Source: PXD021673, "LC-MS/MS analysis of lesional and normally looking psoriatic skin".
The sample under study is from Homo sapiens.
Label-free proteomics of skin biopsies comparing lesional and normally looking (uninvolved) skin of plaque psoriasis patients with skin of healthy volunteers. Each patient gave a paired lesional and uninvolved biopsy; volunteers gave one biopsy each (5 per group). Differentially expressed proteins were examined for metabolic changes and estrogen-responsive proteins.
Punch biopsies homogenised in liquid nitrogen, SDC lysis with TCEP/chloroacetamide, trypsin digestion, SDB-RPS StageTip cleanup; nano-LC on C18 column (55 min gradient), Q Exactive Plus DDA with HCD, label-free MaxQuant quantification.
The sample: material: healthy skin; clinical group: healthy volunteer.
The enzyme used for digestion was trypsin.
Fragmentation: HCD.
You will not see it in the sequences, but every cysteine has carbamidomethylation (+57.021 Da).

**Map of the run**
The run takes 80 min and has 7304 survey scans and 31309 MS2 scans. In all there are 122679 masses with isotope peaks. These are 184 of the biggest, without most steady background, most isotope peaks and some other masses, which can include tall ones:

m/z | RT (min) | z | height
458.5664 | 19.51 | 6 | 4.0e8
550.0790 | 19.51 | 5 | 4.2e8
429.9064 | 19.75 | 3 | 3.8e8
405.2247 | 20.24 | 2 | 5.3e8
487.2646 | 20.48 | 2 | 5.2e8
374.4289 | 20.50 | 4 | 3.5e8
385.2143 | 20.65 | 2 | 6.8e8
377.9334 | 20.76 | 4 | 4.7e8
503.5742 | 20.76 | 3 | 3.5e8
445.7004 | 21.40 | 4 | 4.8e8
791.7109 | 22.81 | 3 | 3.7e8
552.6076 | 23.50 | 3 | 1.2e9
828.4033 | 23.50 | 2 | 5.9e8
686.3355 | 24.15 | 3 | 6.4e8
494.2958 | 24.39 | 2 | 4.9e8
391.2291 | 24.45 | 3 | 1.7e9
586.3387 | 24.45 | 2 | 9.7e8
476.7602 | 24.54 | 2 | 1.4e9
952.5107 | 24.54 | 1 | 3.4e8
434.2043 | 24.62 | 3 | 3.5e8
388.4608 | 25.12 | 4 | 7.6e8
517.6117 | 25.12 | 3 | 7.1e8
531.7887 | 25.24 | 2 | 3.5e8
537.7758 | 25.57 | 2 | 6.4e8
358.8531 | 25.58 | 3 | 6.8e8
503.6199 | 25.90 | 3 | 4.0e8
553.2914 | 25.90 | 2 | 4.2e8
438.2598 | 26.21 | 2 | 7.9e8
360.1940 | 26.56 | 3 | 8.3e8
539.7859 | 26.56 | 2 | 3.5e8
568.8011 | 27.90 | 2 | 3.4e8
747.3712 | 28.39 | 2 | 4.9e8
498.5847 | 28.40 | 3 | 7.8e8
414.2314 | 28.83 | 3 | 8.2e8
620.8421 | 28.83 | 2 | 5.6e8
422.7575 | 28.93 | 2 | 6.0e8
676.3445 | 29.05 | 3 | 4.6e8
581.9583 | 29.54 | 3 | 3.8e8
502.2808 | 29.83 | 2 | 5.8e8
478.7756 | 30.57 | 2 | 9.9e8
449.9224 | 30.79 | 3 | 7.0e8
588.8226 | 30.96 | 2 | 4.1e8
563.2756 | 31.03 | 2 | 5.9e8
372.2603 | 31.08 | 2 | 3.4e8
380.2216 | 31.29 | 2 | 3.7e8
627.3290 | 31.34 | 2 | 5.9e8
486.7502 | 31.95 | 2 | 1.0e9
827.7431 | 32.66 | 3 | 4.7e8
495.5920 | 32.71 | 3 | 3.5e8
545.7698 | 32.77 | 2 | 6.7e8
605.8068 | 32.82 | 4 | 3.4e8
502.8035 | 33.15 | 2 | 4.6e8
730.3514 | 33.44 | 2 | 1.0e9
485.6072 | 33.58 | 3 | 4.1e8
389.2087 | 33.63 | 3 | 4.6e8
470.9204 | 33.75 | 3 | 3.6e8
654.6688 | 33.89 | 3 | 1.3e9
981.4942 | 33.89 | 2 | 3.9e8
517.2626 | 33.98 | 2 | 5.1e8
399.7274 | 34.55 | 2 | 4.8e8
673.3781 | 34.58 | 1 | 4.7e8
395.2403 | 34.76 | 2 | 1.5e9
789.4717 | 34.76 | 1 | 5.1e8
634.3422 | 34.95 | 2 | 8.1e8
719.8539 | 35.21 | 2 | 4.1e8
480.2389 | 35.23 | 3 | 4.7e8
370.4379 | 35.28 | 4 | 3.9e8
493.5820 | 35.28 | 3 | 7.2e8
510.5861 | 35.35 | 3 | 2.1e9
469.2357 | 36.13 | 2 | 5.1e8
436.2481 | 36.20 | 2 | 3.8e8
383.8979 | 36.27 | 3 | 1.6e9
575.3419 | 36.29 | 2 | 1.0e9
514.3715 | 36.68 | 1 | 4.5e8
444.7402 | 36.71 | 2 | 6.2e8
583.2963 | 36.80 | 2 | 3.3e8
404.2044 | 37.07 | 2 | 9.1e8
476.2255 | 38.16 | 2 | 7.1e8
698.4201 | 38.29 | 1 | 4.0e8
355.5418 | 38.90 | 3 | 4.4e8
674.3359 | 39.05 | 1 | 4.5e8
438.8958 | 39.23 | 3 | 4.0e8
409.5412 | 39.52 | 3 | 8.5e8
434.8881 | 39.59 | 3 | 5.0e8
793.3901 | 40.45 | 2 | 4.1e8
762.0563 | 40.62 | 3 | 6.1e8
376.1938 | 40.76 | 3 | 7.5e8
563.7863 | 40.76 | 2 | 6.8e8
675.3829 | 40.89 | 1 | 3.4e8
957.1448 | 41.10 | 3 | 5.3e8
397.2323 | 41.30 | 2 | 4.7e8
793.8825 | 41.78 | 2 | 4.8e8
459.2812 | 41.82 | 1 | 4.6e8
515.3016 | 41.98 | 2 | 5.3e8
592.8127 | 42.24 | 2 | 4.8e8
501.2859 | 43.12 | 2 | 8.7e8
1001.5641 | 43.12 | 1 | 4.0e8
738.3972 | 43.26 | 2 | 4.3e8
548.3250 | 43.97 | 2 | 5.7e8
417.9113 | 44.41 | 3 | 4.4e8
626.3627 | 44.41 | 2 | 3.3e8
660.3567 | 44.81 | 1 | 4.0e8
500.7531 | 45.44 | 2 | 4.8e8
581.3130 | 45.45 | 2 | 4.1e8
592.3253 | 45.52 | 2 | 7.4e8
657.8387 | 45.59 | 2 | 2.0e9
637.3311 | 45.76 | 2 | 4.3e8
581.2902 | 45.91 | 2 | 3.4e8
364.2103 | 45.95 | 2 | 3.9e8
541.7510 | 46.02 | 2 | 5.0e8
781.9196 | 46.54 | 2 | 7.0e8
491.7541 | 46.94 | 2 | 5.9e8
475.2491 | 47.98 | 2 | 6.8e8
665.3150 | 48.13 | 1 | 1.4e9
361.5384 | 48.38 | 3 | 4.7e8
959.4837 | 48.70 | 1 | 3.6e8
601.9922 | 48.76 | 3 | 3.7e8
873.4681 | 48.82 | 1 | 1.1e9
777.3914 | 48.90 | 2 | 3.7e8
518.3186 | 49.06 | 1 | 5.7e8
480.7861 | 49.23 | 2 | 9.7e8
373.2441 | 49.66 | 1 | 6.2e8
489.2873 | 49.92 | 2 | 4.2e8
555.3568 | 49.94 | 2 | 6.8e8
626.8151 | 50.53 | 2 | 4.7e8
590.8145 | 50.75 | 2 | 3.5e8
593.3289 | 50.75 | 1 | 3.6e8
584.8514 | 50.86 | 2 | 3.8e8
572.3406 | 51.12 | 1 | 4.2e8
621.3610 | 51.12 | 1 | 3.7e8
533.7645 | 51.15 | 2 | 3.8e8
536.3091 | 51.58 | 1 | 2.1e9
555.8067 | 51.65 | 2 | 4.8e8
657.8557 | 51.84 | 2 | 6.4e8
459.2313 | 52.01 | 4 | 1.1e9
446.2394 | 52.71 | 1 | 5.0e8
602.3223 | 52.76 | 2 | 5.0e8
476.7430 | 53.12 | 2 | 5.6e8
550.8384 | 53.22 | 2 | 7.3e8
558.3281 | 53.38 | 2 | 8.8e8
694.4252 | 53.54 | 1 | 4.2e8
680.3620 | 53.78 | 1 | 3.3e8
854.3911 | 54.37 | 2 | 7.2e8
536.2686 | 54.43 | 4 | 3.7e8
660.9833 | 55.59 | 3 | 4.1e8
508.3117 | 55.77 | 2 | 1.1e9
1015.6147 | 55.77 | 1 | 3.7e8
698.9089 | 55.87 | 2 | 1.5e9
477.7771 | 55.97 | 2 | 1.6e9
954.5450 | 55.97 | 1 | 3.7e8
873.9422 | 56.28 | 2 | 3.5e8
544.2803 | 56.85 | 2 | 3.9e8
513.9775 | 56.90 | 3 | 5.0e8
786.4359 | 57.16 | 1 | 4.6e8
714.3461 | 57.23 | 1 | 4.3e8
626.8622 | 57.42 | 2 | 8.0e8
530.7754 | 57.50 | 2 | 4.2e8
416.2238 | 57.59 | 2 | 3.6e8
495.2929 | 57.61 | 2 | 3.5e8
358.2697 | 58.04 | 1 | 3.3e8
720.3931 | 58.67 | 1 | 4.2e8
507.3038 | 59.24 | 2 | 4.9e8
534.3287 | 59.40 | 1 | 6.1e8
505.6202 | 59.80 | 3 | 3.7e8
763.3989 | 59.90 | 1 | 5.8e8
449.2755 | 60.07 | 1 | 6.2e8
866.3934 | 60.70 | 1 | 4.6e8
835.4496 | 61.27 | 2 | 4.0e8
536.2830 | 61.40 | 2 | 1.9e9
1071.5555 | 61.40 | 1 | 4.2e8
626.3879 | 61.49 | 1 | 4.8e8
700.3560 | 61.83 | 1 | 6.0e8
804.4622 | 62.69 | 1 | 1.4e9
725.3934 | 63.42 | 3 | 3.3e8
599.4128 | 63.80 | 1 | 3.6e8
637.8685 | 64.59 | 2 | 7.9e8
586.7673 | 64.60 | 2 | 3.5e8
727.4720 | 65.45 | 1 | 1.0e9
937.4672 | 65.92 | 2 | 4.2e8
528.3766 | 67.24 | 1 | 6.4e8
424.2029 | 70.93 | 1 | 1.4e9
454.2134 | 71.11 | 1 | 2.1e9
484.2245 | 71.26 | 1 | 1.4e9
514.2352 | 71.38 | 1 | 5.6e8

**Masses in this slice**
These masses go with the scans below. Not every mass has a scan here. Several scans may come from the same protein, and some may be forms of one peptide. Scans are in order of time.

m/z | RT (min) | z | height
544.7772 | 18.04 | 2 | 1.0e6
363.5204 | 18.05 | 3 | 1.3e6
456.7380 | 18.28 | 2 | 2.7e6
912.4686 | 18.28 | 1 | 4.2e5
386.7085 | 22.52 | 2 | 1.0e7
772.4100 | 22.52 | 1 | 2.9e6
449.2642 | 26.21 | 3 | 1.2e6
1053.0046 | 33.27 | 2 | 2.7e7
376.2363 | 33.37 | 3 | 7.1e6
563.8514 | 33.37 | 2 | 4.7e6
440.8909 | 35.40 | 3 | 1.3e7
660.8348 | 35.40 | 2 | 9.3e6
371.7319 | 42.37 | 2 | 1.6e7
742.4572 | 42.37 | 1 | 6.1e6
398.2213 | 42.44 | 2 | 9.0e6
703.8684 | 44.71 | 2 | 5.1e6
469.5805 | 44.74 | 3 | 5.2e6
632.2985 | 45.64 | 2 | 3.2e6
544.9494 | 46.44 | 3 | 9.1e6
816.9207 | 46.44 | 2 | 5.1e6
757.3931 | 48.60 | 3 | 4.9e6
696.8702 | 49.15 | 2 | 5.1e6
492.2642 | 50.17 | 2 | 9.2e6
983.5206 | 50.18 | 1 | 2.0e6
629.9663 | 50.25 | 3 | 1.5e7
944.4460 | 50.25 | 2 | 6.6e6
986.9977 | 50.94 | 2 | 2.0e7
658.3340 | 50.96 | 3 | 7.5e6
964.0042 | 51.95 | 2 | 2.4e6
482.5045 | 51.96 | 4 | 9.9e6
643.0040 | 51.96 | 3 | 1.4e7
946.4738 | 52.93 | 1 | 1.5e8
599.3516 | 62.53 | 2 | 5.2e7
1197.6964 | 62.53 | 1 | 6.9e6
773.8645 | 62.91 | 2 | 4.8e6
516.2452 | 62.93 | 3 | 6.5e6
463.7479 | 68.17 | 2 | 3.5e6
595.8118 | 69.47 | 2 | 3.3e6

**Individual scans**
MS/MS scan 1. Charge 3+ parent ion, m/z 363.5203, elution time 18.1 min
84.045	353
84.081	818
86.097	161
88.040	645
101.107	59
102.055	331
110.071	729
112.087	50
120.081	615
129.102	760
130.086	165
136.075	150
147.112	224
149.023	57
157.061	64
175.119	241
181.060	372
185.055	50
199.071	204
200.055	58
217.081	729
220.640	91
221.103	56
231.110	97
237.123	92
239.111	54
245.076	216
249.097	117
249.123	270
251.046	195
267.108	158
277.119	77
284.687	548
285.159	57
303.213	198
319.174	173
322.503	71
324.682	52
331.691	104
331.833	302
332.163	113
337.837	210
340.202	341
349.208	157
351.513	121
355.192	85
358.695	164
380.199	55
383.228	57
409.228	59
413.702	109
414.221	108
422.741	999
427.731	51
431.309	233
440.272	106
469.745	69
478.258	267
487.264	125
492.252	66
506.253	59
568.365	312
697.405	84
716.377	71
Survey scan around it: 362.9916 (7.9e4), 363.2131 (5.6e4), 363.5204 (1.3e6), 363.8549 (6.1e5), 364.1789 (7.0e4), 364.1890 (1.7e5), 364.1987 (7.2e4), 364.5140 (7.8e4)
Top hit: DEFEHKRK
P(correct): 0.99
Labelled peaks:
147.112	y1+
303.213	y2+
431.309	y3+
568.365	y4+
284.687	y4++
697.405	y5+
349.208	y5++
422.741	y6++
487.264	y7++
245.076	b2+
129.102	y1-H2O+
130.086	y1-NH3+
340.202	y5-H2O++
478.258	y7-H2O++
88.040	a1+
217.081	a2+
239.111	int. EH-CO
249.097	int. EH-H2O
249.123	int. EF-CO
267.108	int. EH
277.119	int. EF
84.045	imm(E-H2O)
84.081	imm(K-NH3)
101.107	imm(K)
102.055	imm(E)
110.071	imm(H)
112.087	imm(R-NH3)
120.081	imm(F)

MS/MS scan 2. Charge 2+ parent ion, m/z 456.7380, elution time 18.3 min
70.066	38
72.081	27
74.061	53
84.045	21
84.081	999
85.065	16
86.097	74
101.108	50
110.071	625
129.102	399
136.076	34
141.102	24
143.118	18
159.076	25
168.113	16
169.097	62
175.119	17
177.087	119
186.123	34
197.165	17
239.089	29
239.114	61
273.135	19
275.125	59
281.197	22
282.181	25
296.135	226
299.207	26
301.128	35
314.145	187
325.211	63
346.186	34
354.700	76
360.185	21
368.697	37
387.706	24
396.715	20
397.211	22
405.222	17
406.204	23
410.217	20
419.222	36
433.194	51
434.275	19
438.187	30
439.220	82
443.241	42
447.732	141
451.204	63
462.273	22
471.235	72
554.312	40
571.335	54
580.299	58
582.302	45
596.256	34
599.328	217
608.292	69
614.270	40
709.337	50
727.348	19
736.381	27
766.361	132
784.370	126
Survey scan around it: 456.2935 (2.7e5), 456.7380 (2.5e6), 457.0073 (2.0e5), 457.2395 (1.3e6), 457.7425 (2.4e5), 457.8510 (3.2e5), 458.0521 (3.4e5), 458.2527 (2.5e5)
Top hit: KGIYHHTG
P(correct): 0.99
Labelled peaks:
177.087	y2+
314.145	y3+
451.204	y4+
614.270	y5+
727.348	y6+
784.370	y7+
186.123	b2+
299.207	b3+
462.273	b4+
599.328	b5+
736.381	b6+
368.697	b6++
419.222	b7++
159.076	y2-H2O+
296.135	y3-H2O+
433.194	y4-H2O+
596.256	y5-H2O+
709.337	y6-H2O+
766.361	y7-H2O+
168.113	b2-H2O+
169.097	b2-NH3+
281.197	b3-H2O+
282.181	b3-NH3+
582.302	b5-NH3+
360.185	b6-NH3++
410.217	b7-H2O++
101.108	a1+
434.275	a4+
571.335	a5+
447.732	prec-H2O++
239.114	int. HT
273.135	int. YH-CO
275.125	int. HH
301.128	int. YH
438.187	int. YHH
471.235	int. GIYH
74.061	imm(T)
84.081	imm(K-NH3)
86.097	imm(L/I)
110.071	imm(H)
136.076	imm(Y)

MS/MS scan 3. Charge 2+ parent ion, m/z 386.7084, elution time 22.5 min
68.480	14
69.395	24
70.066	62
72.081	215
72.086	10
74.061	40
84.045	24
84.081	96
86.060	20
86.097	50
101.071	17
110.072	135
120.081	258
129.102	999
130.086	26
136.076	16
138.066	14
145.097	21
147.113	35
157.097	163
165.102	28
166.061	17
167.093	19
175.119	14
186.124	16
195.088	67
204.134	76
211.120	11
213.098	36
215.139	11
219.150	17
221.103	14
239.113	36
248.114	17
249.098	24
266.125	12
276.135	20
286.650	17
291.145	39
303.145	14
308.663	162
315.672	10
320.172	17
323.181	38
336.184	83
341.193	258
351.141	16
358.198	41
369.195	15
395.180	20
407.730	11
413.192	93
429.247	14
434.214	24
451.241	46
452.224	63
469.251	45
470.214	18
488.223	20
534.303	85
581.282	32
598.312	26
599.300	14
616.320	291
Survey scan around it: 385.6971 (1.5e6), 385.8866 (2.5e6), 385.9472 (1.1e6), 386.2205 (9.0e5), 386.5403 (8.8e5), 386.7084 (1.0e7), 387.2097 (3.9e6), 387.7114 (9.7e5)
Top hit: GVFQHGK
P(correct): 0.99
Labelled peaks:
147.113	y1+
204.134	y2+
341.193	y3+
469.251	y4+
616.320	y5+
308.663	y5++
358.198	y6++
157.097	b2+
130.086	y1-NH3+
186.124	y2-H2O+
323.181	y3-H2O+
451.241	y4-H2O+
452.224	y4-NH3+
129.102	a2+
167.093	int. HG-CO
195.088	int. HG
266.125	int. QH
276.135	int. FQ
413.192	int. FQH
470.214	int. FQHG
72.081	imm(V)
84.045	imm(Q-NH3)
84.081	imm(K-NH3)
101.071	imm(Q)
110.072	imm(H)
120.081	imm(F)

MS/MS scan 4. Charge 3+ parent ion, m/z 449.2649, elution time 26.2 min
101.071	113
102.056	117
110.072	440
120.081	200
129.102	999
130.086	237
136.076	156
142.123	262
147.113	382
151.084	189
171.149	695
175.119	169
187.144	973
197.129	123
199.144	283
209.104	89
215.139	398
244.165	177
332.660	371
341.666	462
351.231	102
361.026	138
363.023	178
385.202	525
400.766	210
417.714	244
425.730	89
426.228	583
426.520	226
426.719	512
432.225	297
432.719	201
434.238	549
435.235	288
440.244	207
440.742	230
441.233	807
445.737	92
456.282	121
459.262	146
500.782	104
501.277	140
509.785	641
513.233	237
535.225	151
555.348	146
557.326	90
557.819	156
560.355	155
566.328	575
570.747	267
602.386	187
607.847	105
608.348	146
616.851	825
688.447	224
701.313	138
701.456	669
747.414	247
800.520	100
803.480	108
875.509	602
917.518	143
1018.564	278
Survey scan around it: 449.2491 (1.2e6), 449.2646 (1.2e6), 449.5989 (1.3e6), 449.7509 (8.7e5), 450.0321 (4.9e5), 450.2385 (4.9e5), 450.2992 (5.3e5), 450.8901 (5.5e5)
Top hit: ITITNDKGRLSK
P(correct): 0.99
Labelled peaks:
147.113	y1+
560.355	y5+
688.447	y6+
803.480	y7+
917.518	y8+
459.262	y8++
1018.564	y9+
509.785	y9++
566.328	y10++
616.851	y11++
215.139	b2+
129.102	y1-H2O+
130.086	y1-NH3+
500.782	y9-H2O++
501.277	y9-NH3++
557.326	y10-H2O++
557.819	y10-NH3++
607.847	y11-H2O++
197.129	b2-H2O+
187.144	a2+
608.348	y11-H2O++ isotope

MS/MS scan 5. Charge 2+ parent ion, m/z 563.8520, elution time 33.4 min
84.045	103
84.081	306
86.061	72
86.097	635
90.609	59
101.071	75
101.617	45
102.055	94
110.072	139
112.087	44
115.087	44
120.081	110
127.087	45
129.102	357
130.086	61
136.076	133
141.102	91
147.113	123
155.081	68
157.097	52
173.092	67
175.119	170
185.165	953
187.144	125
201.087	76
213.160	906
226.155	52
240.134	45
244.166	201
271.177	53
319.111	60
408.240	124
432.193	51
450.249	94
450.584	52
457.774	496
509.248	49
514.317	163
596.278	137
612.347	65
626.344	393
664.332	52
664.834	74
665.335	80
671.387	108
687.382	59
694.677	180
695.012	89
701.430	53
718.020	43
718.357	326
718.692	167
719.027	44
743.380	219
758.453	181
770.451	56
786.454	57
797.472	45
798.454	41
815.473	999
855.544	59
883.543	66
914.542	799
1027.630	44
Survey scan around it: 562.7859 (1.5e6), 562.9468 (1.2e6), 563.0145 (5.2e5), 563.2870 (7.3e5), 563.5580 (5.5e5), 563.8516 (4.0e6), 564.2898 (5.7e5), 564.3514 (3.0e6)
Top hit: VLVGGSTRIPK
P(correct): 0.99
Labelled peaks:
147.113	y1+
244.166	y2+
701.430	y6+
758.453	y7+
815.473	y8+
408.240	y8++
914.542	y9+
457.774	y9++
1027.630	y10+
514.317	y10++
213.160	b2+
770.451	b8+
883.543	b9+
129.102	y1-H2O+
130.086	y1-NH3+
226.155	y2-H2O+
798.454	y8-NH3+
185.165	a2+
855.544	a9+
157.097	int. VG
84.081	imm(K-NH3)
86.097	imm(L/I)
112.087	imm(R-NH3)

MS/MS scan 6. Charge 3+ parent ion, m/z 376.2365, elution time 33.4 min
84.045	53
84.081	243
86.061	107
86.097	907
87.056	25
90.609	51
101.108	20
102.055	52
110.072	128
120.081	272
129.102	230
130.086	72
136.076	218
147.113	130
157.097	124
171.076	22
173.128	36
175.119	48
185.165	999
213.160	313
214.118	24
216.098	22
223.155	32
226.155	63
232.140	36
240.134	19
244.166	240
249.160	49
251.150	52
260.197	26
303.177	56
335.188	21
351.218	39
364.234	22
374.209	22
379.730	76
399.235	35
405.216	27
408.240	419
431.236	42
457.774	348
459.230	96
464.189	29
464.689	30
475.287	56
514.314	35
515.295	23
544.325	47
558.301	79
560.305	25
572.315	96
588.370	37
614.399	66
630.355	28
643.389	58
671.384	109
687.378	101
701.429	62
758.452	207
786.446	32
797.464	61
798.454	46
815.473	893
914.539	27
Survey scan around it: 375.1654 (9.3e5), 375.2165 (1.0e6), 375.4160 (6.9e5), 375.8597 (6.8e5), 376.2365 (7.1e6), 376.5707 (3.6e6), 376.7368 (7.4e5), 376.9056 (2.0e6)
The same neutral mass as scan 5, at another charge and at about the same time. Shared peaks include scan 5's y2+, y6+, y7+, y8+, y8++, y9+, y9++ and y10++.
Top hit: VLVGGSTRIPK
P(correct): 0.99
Labelled peaks:
147.113	y1+
244.166	y2+
614.399	y5+
701.429	y6+
351.218	y6++
758.452	y7+
379.730	y7++
815.473	y8+
408.240	y8++
914.539	y9+
457.774	y9++
514.314	y10++
213.160	b2+
129.102	y1-H2O+
130.086	y1-NH3+
226.155	y2-H2O+
797.464	y8-H2O+
798.454	y8-NH3+
399.235	y8-H2O++
185.165	a2+
157.097	int. VG
214.118	int. VGG
84.081	imm(K-NH3)
86.097	imm(L/I)
101.108	imm(K)

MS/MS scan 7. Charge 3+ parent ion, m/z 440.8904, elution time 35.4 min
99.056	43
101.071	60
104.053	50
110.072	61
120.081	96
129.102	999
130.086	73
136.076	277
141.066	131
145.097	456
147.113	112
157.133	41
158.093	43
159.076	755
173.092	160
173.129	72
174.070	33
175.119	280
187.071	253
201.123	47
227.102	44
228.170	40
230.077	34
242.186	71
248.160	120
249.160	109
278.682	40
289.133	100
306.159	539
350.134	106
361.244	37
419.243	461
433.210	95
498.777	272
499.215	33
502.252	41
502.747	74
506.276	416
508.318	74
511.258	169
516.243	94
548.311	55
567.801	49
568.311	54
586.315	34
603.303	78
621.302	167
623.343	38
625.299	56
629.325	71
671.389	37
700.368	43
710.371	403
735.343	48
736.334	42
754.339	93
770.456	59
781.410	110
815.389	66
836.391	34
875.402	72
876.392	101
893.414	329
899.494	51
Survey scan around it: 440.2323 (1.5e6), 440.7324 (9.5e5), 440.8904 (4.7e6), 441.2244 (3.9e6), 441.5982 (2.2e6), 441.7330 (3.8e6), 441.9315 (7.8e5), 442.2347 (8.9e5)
Top hit: DALKGTNDSLMR
P(correct): 0.99
Labelled peaks:
175.119	y1+
306.159	y2+
419.243	y3+
506.276	y4+
621.302	y5+
735.343	y6+
836.391	y7+
893.414	y8+
511.258	y9++
567.801	y10++
187.071	b2+
586.315	b6+
700.368	b7+
815.389	b8+
158.093	y1-NH3+
289.133	y2-NH3+
875.402	y8-H2O+
876.392	y8-NH3+
502.252	y9-H2O++
502.747	y9-NH3++
568.311	b6-H2O+
159.076	a2+
173.129	int. SL-CO
201.123	int. SL
230.077	int. ND
242.186	int. LK
104.053	imm(M)

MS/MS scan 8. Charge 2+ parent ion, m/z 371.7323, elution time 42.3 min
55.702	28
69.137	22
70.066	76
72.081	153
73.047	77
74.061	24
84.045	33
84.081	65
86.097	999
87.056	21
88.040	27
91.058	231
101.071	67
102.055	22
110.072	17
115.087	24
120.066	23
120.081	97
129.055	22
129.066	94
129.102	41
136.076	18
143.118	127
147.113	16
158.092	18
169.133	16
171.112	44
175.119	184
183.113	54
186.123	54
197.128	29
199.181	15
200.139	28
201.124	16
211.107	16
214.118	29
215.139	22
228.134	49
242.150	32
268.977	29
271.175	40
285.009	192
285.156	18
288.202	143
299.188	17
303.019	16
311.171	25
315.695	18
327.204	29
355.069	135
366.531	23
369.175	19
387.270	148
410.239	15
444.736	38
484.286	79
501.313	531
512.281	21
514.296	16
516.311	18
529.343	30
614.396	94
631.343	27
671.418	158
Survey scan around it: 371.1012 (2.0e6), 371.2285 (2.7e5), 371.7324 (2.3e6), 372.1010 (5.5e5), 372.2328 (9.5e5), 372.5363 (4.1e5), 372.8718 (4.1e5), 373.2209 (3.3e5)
Top hit: AGLNVLR
P(correct): 0.99
Labelled peaks:
175.119	y1+
288.202	y2+
387.270	y3+
501.313	y4+
614.396	y5+
671.418	y6+
129.066	b2+
242.150	b3+
158.092	y1-NH3+
271.175	y2-NH3+
484.286	y4-NH3+
299.188	y5-NH3++
101.071	a2+
143.118	int. GL-CO
171.112	int. GL
186.123	int. NV-CO
200.139	int. LN-CO
214.118	int. NV
228.134	int. LN
285.156	int. GLN
327.204	int. LNV
72.081	imm(V)
86.097	imm(L/I)
87.056	imm(N)

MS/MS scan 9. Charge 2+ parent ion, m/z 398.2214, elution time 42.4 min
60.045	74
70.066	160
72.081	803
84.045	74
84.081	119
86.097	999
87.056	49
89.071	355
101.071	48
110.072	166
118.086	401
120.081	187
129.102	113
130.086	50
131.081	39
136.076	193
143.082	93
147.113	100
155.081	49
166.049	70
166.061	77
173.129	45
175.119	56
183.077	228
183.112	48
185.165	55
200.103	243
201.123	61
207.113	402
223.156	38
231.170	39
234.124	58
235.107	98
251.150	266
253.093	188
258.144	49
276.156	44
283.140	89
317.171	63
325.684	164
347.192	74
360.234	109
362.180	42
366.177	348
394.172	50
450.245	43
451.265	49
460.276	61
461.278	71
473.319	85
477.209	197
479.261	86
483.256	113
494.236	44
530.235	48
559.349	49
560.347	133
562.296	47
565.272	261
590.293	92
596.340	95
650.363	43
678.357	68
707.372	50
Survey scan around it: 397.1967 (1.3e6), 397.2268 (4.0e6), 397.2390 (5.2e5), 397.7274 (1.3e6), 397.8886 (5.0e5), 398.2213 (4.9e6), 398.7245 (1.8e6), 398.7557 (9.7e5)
Top hit: AQIHDLV
P(correct): 0.95
Labelled peaks:
118.086	y1+
231.170	y2+
483.256	y4+
596.340	y5+
200.103	b2+
450.245	b4+
565.272	b5+
283.140	b5++
678.357	b6+
707.372	y6-NH3+
183.077	b2-NH3+
650.363	a6+
223.156	int. IH-CO
251.150	int. IH
253.093	int. HD
366.177	int. IHD
479.261	int. IHDL
494.236	int. QIHD
72.081	imm(V)
84.045	imm(Q-NH3)
86.097	imm(L/I)
101.071	imm(Q)
110.072	imm(H)

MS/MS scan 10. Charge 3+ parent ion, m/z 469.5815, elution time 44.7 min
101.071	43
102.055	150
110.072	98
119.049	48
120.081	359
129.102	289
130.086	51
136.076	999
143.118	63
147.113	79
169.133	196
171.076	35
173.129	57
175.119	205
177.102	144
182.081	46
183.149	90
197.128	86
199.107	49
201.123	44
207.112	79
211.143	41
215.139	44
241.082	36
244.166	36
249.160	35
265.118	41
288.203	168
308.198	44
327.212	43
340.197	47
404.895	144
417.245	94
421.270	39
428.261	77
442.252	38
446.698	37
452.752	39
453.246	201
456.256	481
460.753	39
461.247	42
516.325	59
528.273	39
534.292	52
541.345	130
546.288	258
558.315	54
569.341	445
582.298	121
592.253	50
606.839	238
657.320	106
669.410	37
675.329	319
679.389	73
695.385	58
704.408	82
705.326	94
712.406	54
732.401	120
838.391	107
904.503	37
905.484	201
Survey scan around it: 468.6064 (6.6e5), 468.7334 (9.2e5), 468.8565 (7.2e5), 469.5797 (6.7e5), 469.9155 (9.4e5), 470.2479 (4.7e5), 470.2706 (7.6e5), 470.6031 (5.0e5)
Top hit: RVAELYEEELR
P(correct): 0.99
Labelled peaks:
175.119	y1+
288.203	y2+
417.245	y3+
546.288	y4+
675.329	y5+
838.391	y6+
327.212	b3+
456.256	b4+
569.341	b5+
732.401	b6+
528.273	y4-H2O+
657.320	y5-H2O+
120.081	b2-NH3++
428.261	a4+
541.345	a5+
704.408	a6+
102.055	imm(E)
136.076	imm(Y)

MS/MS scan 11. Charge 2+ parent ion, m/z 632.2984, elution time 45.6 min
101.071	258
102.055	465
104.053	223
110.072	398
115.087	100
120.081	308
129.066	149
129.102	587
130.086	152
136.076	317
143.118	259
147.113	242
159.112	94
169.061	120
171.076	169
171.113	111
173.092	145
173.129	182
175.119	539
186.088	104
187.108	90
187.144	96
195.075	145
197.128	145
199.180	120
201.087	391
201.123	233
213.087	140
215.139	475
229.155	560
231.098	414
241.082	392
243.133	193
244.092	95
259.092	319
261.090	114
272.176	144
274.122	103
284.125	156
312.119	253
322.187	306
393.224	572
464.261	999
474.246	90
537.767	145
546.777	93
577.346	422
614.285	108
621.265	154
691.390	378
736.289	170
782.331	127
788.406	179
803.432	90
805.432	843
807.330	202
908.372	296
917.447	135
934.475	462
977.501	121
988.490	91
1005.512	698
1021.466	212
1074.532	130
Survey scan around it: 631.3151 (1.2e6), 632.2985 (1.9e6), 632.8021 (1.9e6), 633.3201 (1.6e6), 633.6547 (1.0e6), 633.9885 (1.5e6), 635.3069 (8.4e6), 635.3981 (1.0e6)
Top hit: EEAENNLAAFR
P(correct): 0.90
Labelled peaks:
175.119	y1+
322.187	y2+
393.224	y3+
464.261	y4+
577.346	y5+
691.390	y6+
805.432	y7+
934.475	y8+
1005.512	y9+
259.092	b2+
788.406	y7-NH3+
917.447	y8-NH3+
988.490	y9-NH3+
241.082	b2-H2O+
312.119	b3-H2O+
782.331	b7-H2O+
102.055	a1+
231.098	a2+
173.092	int. EA-CO
201.087	int. EA
244.092	int. EN
120.081	imm(F)

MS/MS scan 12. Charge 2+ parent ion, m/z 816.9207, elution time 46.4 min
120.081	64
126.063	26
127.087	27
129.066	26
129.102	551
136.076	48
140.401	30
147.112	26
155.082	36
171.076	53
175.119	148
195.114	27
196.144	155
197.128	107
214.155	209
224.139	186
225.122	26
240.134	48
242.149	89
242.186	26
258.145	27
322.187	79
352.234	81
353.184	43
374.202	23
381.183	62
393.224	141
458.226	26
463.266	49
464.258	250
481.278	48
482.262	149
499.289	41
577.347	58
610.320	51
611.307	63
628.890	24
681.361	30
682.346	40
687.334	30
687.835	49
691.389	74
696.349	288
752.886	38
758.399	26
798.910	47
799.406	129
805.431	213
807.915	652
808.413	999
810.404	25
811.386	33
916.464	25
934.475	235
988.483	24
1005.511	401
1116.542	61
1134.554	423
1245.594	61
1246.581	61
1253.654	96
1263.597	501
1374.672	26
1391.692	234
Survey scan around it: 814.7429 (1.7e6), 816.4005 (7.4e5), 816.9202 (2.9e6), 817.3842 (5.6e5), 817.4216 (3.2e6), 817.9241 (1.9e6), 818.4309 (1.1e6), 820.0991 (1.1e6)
Compared with scan 11, the neutral mass is about 369.24 Da heavier. The peaks in common include scan 11's y2+, y3+, y4+, y5+, y6+, y7+, y8+ and y9+.
Top hit: QLKEEAENNLAAFR
P(correct): 0.99
Labelled peaks:
175.119	y1+
322.187	y2+
393.224	y3+
464.258	y4+
577.347	y5+
691.389	y6+
805.431	y7+
934.475	y8+
1005.511	y9+
1134.554	y10+
1263.597	y11+
1391.692	y12+
696.349	y12++
752.886	y13++
242.149	b2+
499.289	b4+
916.464	y8-H2O+
988.483	y9-NH3+
1116.542	y10-H2O+
1245.594	y11-H2O+
1246.581	y11-NH3+
1374.672	y12-NH3+
687.835	y12-NH3++
224.139	b2-H2O+
225.122	b2-NH3+
352.234	b3-H2O+
481.278	b4-H2O+
482.262	b4-NH3+
610.320	b5-H2O+
611.307	b5-NH3+
681.361	b6-H2O+
682.346	b6-NH3+
810.404	b7-H2O+
811.386	b7-NH3+
214.155	a2+
807.915	prec-H2O++
808.413	prec-NH3++
240.134	int. KE-H2O
242.186	int. LK
258.145	int. KE
458.226	int. KEEA
120.081	imm(F)

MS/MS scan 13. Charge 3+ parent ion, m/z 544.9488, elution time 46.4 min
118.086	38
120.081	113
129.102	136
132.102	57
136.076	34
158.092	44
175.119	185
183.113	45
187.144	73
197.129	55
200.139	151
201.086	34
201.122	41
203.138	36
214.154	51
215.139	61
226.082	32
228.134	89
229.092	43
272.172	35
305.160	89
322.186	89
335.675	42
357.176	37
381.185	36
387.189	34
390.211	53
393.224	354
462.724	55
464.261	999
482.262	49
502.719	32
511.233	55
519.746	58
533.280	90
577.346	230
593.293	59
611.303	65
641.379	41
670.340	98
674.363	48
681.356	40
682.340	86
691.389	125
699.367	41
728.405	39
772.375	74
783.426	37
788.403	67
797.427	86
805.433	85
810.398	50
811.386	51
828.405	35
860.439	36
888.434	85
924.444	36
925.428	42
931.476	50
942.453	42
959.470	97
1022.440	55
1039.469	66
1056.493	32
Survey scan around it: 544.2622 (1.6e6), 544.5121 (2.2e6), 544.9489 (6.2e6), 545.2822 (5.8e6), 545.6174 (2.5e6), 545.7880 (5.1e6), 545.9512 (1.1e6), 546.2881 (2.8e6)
Same neutral mass as scan 12, at another charge and at about the same time. Shared peaks include that scan's y1+, y2+, y3+, y4+, y5+, y6+ and y7+.
Top hit: QLKEEAENNLAAFR
P(correct): 0.99
Labelled peaks:
175.119	y1+
322.186	y2+
393.224	y3+
464.261	y4+
577.346	y5+
691.389	y6+
805.433	y7+
699.367	b6+
828.405	b7+
942.453	b8+
1056.493	b9+
158.092	y1-NH3+
305.160	y2-NH3+
674.363	y6-NH3+
788.403	y7-NH3+
482.262	b4-NH3+
611.303	b5-NH3+
681.356	b6-H2O+
682.340	b6-NH3+
810.398	b7-H2O+
811.386	b7-NH3+
924.444	b8-H2O+
925.428	b8-NH3+
462.724	b8-H2O++
1039.469	b9-NH3+
519.746	b9-H2O++
214.154	a2+
200.139	int. NL-CO
201.086	int. EA
228.134	int. NL
229.092	int. NN
387.189	int. KEE
120.081	imm(F)

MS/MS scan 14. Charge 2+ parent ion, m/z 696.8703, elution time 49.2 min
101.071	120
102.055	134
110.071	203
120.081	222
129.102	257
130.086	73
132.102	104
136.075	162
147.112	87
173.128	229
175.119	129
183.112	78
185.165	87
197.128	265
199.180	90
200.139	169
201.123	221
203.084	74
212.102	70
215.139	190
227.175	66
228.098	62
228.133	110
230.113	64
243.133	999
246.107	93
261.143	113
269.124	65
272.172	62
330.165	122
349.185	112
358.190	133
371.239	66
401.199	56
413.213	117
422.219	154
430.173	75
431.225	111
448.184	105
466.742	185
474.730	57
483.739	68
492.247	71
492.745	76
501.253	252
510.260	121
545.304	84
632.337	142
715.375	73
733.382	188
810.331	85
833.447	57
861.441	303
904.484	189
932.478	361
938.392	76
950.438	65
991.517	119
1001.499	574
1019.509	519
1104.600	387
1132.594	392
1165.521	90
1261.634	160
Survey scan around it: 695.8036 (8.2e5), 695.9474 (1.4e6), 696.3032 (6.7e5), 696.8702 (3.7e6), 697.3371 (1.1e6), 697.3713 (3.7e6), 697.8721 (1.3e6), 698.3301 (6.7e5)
Top hit: RTLSSSTQASLEI
P(correct): 0.50
Close rivals: RTLSSSTQASIEI [0.50]
Leucine and isoleucine cannot be told apart here.
Labelled peaks (best match):
132.102	y1+
261.143	y2+
371.239	b3+
545.304	b5+
632.337	b6+
733.382	b7+
861.441	b8+
431.225	b8++
932.478	b9+
466.742	b9++
1019.509	b10+
510.260	b10++
1132.594	b11+
1261.634	b12+
243.133	y2-H2O+
715.375	b7-H2O+
358.190	b7-H2O++
422.219	b8-H2O++
1001.499	b10-H2O+
501.253	b10-H2O++
833.447	a8+
904.484	a9+
991.517	a10+
1104.600	a11+
173.128	int. LS-CO
183.112	int. LS-H2O
197.128	int. TL-H2O
201.123	int. LS
212.102	int. TQ-H2O
215.139	int. TL
230.113	int. TQ
330.165	int. SLE
401.199	int. ASLE
101.071	imm(Q)
102.055	imm(E)

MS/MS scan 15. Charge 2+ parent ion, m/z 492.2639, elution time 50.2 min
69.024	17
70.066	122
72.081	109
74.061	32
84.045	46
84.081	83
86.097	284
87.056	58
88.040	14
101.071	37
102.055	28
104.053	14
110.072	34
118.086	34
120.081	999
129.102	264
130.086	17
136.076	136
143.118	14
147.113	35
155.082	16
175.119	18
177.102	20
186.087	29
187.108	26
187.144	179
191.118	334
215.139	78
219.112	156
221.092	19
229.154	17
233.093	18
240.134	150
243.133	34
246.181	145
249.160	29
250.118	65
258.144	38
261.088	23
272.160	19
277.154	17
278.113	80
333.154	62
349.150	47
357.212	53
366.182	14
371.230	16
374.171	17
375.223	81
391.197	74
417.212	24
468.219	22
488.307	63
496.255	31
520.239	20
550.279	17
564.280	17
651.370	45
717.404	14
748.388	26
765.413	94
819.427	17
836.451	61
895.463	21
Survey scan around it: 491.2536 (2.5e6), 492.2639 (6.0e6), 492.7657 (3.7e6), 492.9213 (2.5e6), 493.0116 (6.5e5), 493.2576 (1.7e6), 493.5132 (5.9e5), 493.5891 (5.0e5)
Top hit: FANYIEKV
P(correct): 0.99
Labelled peaks:
118.086	y1+
246.181	y2+
375.223	y3+
488.307	y4+
651.370	y5+
765.413	y6+
836.451	y7+
219.112	b2+
333.154	b3+
229.154	y2-NH3+
357.212	y3-H2O+
748.388	y6-NH3+
819.427	y7-NH3+
191.118	a2+
186.087	int. AN
215.139	int. IE-CO
240.134	int. EK-H2O
243.133	int. IE
249.160	int. YI-CO
250.118	int. NY-CO
258.144	int. EK
277.154	int. YI
278.113	int. NY
349.150	int. ANY
371.230	int. IEK
391.197	int. NYI
520.239	int. NYIE
72.081	imm(V)
84.045	imm(E-H2O)
84.081	imm(K-NH3)
86.097	imm(L/I)
87.056	imm(N)
102.055	imm(E)
120.081	imm(F)
136.076	imm(Y)

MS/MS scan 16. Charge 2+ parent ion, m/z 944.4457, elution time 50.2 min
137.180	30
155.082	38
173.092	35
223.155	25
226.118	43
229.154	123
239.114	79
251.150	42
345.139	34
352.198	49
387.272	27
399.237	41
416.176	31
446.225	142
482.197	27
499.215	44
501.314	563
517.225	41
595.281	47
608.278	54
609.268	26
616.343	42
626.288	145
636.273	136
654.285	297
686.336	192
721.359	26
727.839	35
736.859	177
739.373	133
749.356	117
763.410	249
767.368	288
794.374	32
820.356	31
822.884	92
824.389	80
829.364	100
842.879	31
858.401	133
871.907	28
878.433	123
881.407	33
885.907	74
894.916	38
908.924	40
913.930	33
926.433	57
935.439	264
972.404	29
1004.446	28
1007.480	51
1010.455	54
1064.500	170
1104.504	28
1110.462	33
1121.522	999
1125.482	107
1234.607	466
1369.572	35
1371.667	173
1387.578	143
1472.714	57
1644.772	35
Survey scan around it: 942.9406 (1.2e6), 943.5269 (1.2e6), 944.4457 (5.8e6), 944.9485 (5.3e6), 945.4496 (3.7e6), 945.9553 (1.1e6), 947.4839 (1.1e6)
Top hit: ATAGDTHLGGEDFDNRLV
P(correct): 0.99
Labelled peaks:
387.272	y3+
501.314	y4+
616.343	y5+
763.410	y6+
878.433	y7+
1007.480	y8+
1064.500	y9+
1121.522	y10+
1234.607	y11+
1371.667	y12+
686.336	y12++
1472.714	y13+
736.859	y13++
794.374	y14++
1644.772	y15+
822.884	y15++
858.401	y16++
908.924	y17++
173.092	b2+
416.176	b5+
517.225	b6+
654.285	b7+
767.368	b8+
824.389	b9+
881.407	b10+
1010.455	b11+
1125.482	b12+
1387.578	b14+
829.364	b16++
885.907	b17++
1104.504	y10-NH3+
155.082	b2-H2O+
226.118	b3-H2O+
499.215	b6-H2O+
636.273	b7-H2O+
749.356	b8-H2O+
1369.572	b14-H2O+
820.356	b16-H2O++
626.288	a7+
739.373	a8+
935.439	prec-H2O++
223.155	int. HL-CO
239.114	int. TH
251.150	int. HL
345.139	int. TAGD
352.198	int. THL

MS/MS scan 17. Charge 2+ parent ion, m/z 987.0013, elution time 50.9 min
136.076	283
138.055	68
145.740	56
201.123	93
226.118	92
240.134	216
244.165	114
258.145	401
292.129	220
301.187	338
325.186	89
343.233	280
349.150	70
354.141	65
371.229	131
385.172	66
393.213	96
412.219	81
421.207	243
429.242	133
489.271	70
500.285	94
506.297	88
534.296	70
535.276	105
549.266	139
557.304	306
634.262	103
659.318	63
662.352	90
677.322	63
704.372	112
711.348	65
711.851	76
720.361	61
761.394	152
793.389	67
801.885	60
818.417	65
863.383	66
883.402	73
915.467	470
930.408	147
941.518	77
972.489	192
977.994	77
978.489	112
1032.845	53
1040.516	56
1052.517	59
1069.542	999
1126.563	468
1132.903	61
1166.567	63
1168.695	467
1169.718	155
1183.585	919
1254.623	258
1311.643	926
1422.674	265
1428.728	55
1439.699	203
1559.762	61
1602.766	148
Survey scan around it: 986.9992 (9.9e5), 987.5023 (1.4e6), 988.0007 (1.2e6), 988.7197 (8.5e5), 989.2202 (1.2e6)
Top hit: ISGLYQGAGGPGPGGFGAQGPK
P(correct): 0.99
Labelled peaks:
244.165	y2+
301.187	y3+
429.242	y4+
500.285	y5+
557.304	y6+
704.372	y7+
761.394	y8+
818.417	y9+
915.467	y10+
972.489	y11+
1069.542	y12+
535.276	y12++
1126.563	y13+
1183.585	y14+
1254.623	y15+
1311.643	y16+
1439.699	y17+
720.361	y17++
1602.766	y18+
801.885	y18++
201.123	b2+
258.145	b3+
371.229	b4+
534.296	b5+
662.352	b6+
412.219	y4-NH3+
1052.517	y12-NH3+
1166.567	y14-NH3+
1422.674	y17-NH3+
240.134	b3-H2O+
1040.516	b12-H2O+
343.233	a4+
506.297	a5+
977.994	prec-H2O++
978.489	prec-NH3++
292.129	int. YQ
349.150	int. YQG
421.207	int. SGLY
136.076	imm(Y)

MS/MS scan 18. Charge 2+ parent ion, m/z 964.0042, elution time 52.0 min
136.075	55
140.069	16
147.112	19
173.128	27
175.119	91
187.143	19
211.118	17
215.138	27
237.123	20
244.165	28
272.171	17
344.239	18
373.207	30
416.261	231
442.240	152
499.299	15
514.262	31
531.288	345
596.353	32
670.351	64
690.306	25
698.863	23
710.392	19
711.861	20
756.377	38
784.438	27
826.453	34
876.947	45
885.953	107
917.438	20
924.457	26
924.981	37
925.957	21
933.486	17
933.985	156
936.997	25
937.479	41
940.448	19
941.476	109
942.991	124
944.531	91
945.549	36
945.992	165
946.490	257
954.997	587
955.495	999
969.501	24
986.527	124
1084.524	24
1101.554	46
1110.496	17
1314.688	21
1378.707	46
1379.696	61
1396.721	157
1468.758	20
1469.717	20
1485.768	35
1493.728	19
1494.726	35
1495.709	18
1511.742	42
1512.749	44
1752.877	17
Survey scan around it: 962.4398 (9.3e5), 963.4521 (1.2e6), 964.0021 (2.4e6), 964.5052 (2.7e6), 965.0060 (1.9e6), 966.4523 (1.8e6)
Top hit: ARVDVERDNLLDDLQR
P(correct): 0.90
Labelled peaks:
175.119	y1+
416.261	y3+
531.288	y4+
986.527	y8+
1101.554	y9+
1485.768	y12+
442.240	b4+
670.351	b6+
826.453	b7+
941.476	b8+
1396.721	b12+
698.863	b12++
1511.742	b13+
756.377	b13++
1752.877	b15+
876.947	b15++
514.262	y4-NH3+
969.501	y8-NH3+
1084.524	y9-NH3+
211.118	b2-NH3+
924.457	b8-NH3+
1378.707	b12-H2O+
1379.696	b12-NH3+
1493.728	b13-H2O+
1494.726	b13-NH3+
954.997	prec-H2O++
955.495	prec-NH3++
1512.749	b13+ isotope

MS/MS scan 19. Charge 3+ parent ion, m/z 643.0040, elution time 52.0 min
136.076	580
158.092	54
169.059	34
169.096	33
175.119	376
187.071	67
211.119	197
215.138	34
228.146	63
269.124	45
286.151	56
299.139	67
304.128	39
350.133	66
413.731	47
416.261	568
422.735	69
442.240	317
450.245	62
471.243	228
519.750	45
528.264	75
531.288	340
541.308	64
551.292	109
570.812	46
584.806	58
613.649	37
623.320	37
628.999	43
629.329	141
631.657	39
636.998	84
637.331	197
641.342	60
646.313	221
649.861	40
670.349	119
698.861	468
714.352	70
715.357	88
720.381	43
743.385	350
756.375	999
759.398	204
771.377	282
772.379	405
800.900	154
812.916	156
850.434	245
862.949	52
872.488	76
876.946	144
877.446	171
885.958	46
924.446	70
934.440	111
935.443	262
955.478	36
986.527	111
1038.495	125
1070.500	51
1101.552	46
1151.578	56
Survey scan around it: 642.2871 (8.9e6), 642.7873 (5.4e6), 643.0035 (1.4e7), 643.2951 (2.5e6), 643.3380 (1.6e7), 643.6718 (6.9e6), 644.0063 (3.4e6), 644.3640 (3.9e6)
The same neutral mass as scan 18, in a different charge state and at about the same time. Shared peaks include that scan's b12++, b13++, b15++, y1+, y3+, y4+, y8+ and y9+.
Top hit: ARVDVERDNLLDDLQR
P(correct): 0.99
Labelled peaks:
175.119	y1+
416.261	y3+
531.288	y4+
646.313	y5+
759.398	y6+
872.488	y7+
986.527	y8+
1101.552	y9+
629.329	y10++
743.385	y12++
800.900	y13++
850.434	y14++
228.146	b2+
442.240	b4+
541.308	b5+
670.349	b6+
413.731	b7++
471.243	b8++
528.264	b9++
584.806	b10++
641.342	b11++
698.861	b12++
756.375	b13++
812.916	b14++
876.946	b15++
158.092	y1-NH3+
286.151	y2-NH3+
211.119	b2-NH3+
924.446	b8-NH3+
1038.495	b9-NH3+
519.750	b9-NH3++
1151.578	b10-NH3+
636.998	prec-H2O+++
637.331	prec-NH3+++
877.446	b15++ isotope
Probable co-eluting peptide: EGYYGYTGAFR/2 at m/z 642.29, with b2+ 187.071, b3+ 350.133, y4+ 450.245, y5+ 551.292, y6+ 714.352, y7+ 771.377, y8+ 934.440

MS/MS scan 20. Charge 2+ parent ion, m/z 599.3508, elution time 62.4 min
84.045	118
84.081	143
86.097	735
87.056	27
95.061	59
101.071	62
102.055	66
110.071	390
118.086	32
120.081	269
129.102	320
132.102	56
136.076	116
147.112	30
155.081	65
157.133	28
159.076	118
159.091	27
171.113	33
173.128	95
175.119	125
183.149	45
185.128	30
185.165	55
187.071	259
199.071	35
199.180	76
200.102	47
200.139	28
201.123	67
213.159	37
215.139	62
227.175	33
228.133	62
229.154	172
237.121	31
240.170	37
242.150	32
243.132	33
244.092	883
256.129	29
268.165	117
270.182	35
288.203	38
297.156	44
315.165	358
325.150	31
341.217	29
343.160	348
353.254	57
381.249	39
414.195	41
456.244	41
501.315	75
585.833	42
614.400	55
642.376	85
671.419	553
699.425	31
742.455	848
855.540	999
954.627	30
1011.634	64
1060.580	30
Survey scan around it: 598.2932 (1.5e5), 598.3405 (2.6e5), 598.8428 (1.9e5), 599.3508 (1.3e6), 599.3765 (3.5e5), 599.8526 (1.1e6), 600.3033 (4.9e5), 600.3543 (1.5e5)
Compared with scan 8, this peptide measures about 455.24 Da heavier. Shared peaks include that scan's y1+, y2+, y4+, y5+ and y6+.
Top hit: DAGVIAGLNVLR
P(correct): 0.99
Labelled peaks:
175.119	y1+
288.203	y2+
501.315	y4+
614.400	y5+
671.419	y6+
742.455	y7+
855.540	y8+
1011.634	y10+
187.071	b2+
244.092	b3+
343.160	b4+
456.244	b5+
325.150	b4-H2O+
159.076	a2+
315.165	a4+
157.133	int. IA-CO
171.113	int. GL
185.128	int. IA
185.165	int. VI-CO
200.139	int. LN-CO
213.159	int. VI
228.133	int. LN
242.150	int. IAG
270.182	int. GVI
341.217	int. AGVI
86.097	imm(L/I)
87.056	imm(N)

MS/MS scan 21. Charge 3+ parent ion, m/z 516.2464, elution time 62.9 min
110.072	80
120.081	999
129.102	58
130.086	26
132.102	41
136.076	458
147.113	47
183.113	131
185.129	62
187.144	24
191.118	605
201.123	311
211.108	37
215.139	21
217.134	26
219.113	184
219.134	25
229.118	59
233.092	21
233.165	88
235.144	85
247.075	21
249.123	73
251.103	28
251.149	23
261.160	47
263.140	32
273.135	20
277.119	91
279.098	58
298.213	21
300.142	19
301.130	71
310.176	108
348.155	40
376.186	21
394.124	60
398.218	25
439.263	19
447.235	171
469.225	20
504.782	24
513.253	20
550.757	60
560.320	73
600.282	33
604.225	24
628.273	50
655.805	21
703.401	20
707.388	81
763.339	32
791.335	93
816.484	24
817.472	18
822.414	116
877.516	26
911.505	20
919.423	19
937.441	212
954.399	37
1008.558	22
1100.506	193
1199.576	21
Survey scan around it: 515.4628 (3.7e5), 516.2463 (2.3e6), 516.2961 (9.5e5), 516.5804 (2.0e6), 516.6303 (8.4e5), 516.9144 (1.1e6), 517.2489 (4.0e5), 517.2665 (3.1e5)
Top hit: AFEVYDDFLHYK
P(correct): 0.99
Labelled peaks:
147.113	y1+
310.176	y2+
447.235	y3+
560.320	y4+
707.388	y5+
822.414	y6+
937.441	y7+
469.225	y7++
550.757	y8++
1199.576	y9+
219.113	b2+
348.155	b3+
129.102	y1-H2O+
130.086	y1-NH3+
919.423	y7-H2O+
655.805	y10-H2O++
191.118	a2+
201.123	int. EV-CO
211.108	int. EV-H2O
229.118	int. EV
233.165	int. FL-CO
235.144	int. VY-CO
249.123	int. FE-CO
251.103	int. YD-CO
251.149	int. LH
261.160	int. FL
263.140	int. VY
273.135	int. HY-CO
277.119	int. FE
279.098	int. YD
301.130	int. HY
376.186	int. FEV
394.124	int. YDD
398.218	int. FLH
110.072	imm(H)
120.081	imm(F)
136.076	imm(Y)

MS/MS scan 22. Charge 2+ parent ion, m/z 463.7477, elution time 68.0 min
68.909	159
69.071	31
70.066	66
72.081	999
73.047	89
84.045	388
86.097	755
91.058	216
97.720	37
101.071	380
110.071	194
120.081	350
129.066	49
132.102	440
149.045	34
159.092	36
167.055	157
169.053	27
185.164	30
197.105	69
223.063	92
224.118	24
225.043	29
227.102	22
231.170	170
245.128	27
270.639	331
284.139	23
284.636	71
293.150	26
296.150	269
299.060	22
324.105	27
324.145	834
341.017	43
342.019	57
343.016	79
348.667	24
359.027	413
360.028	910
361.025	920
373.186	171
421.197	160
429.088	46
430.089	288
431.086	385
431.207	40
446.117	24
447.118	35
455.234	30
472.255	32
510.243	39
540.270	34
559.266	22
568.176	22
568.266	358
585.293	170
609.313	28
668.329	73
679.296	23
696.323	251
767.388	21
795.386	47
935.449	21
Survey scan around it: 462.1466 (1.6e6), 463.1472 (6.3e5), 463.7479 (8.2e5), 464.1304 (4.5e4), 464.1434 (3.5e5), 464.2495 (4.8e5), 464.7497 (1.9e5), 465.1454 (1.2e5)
Top hit: HWPFQVI
P(correct): 0.90
Labelled peaks:
132.102	y1+
231.170	y2+
324.145	b2+
421.197	b3+
568.266	b4+
284.636	b4++
696.323	b5+
348.667	b5++
795.386	b6+
679.296	b5-NH3+
296.150	a2+
540.270	a4+
668.329	a5+
455.234	prec-NH3++
245.128	int. PF
284.139	int. WP
373.186	int. PFQ
431.207	int. WPF
472.255	int. PFQV
559.266	int. WPFQ
70.066	imm(P)
72.081	imm(V)
84.045	imm(Q-NH3)
86.097	imm(L/I)
101.071	imm(Q)
110.071	imm(H)
120.081	imm(F)
159.092	imm(W)

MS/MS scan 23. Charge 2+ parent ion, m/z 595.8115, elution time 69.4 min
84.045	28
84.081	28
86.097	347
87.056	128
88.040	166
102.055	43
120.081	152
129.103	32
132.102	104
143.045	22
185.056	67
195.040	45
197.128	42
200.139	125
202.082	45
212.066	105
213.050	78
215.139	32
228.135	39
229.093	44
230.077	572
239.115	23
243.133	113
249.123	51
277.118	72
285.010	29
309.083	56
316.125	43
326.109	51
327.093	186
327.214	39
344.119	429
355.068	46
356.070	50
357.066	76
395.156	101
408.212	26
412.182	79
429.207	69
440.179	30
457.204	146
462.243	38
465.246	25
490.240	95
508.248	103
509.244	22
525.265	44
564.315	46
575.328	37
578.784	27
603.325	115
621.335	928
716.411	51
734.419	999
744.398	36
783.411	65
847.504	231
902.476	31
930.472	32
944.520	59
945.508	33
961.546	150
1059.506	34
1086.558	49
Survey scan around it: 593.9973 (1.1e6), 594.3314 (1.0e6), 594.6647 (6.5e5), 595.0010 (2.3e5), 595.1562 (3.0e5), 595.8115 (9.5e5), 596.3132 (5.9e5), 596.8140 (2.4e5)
Top hit: DNNLLGRFEL
P(correct): 0.99
Labelled peaks:
132.102	y1+
408.212	y3+
564.315	y4+
621.335	y5+
734.419	y6+
847.504	y7+
961.546	y8+
230.077	b2+
344.119	b3+
457.204	b4+
783.411	b7+
930.472	b8+
243.133	y2-H2O+
603.325	y5-H2O+
716.411	y6-H2O+
944.520	y8-NH3+
212.066	b2-H2O+
213.050	b2-NH3+
326.109	b3-H2O+
327.093	b3-NH3+
440.179	b4-NH3+
88.040	a1+
202.082	a2+
316.125	a3+
429.207	a4+
200.139	int. NL-CO
228.135	int. NL
229.093	int. NN
249.123	int. FE-CO
277.118	int. FE
327.214	int. LGR
490.240	int. GRFE
84.045	imm(E-H2O)
86.097	imm(L/I)
87.056	imm(N)
102.055	imm(E)
120.081	imm(F)

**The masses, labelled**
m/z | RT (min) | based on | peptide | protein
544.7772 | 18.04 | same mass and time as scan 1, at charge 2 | DEFEHKRK | HSPA1A
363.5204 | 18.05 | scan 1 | DEFEHKRK | HSPA1A
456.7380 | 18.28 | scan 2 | KGIYHHTG | CTSC
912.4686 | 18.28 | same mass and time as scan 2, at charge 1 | KGIYHHTG | CTSC
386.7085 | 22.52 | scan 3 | GVFQHGK | HSPA1A (or a close relative)
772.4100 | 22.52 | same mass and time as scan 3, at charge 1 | GVFQHGK | HSPA1A (or a close relative)
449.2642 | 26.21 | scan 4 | ITITNDKGRLSK | HSPA1A (or a close relative)
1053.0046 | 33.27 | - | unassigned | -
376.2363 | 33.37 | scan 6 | VLVGGSTRIPK | HSPA1A (or a close relative)
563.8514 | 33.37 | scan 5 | VLVGGSTRIPK | HSPA1A (or a close relative)
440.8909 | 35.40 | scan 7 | DALKGTNDSLMR | DES
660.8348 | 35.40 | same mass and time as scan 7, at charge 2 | DALKGTNDSLMR | DES
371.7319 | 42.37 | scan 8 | AGLNVLR | HSPA1A (or a close relative)
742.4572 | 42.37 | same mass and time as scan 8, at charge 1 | AGLNVLR | HSPA1A (or a close relative)
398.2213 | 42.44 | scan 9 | AQIHDLV | HSPA1A
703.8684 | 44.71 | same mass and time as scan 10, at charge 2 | RVAELYEEELR | DES
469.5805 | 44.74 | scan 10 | RVAELYEEELR | DES
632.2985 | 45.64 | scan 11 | EEAENNLAAFR | DES
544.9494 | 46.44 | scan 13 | QLKEEAENNLAAFR | DES
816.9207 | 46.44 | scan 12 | QLKEEAENNLAAFR | DES
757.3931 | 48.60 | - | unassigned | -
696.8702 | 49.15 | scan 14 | RTLSSSTQASLEI (I or L uncertain) | HSPA1A (or a close relative)
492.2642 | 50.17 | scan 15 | FANYIEKV | DES
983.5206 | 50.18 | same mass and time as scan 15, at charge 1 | FANYIEKV | DES
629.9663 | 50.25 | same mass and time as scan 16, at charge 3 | ATAGDTHLGGEDFDNRLV | HSPA1A (or a close relative)
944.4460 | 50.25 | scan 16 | ATAGDTHLGGEDFDNRLV | HSPA1A (or a close relative)
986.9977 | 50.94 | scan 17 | ISGLYQGAGGPGPGGFGAQGPK | HSPA1A
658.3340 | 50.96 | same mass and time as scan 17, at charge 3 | ISGLYQGAGGPGPGGFGAQGPK | HSPA1A
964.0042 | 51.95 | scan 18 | ARVDVERDNLLDDLQR | DES
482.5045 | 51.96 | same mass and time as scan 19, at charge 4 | ARVDVERDNLLDDLQR | DES
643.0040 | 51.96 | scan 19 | ARVDVERDNLLDDLQR | DES
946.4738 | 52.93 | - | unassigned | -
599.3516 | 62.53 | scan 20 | DAGVIAGLNVLR | HSPA1A (or a close relative)
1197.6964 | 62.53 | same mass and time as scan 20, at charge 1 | DAGVIAGLNVLR | HSPA1A (or a close relative)
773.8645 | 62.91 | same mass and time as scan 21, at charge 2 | AFEVYDDFLHYK | CTSC
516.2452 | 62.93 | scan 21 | AFEVYDDFLHYK | CTSC
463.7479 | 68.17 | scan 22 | HWPFQVI | HSPA1A
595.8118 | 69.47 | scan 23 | DNNLLGRFEL | HSPA1A (or a close relative)

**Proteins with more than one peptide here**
- Scans 1, 3, 4, 5, 6, 8, 9, 14, 16, 17, 20, 22 and 23: 12 peptides of Heat shock 70 kDa protein 1A (HSPA1A, P0DMV8). These scans cover residues 19-25, 89-95, 160-171, 221-238, 272-284, 329-345, 452-461, 501-512, 590-597 and 607-628 of its 641 residues. 8 of the peptides could also come from a close relative.
- Scans 2 and 21: 2 peptides of Dipeptidyl peptidase 1 (CTSC, P53634). These scans cover residues 373-392 of its 463 residues.
- Scans 7, 10, 11, 12, 13, 15, 18 and 19: 6 peptides of Desmin (DES, P17661). These scans cover residues 119-126, 150-160, 174-189, 199-212 and 336-347 of its 470 residues.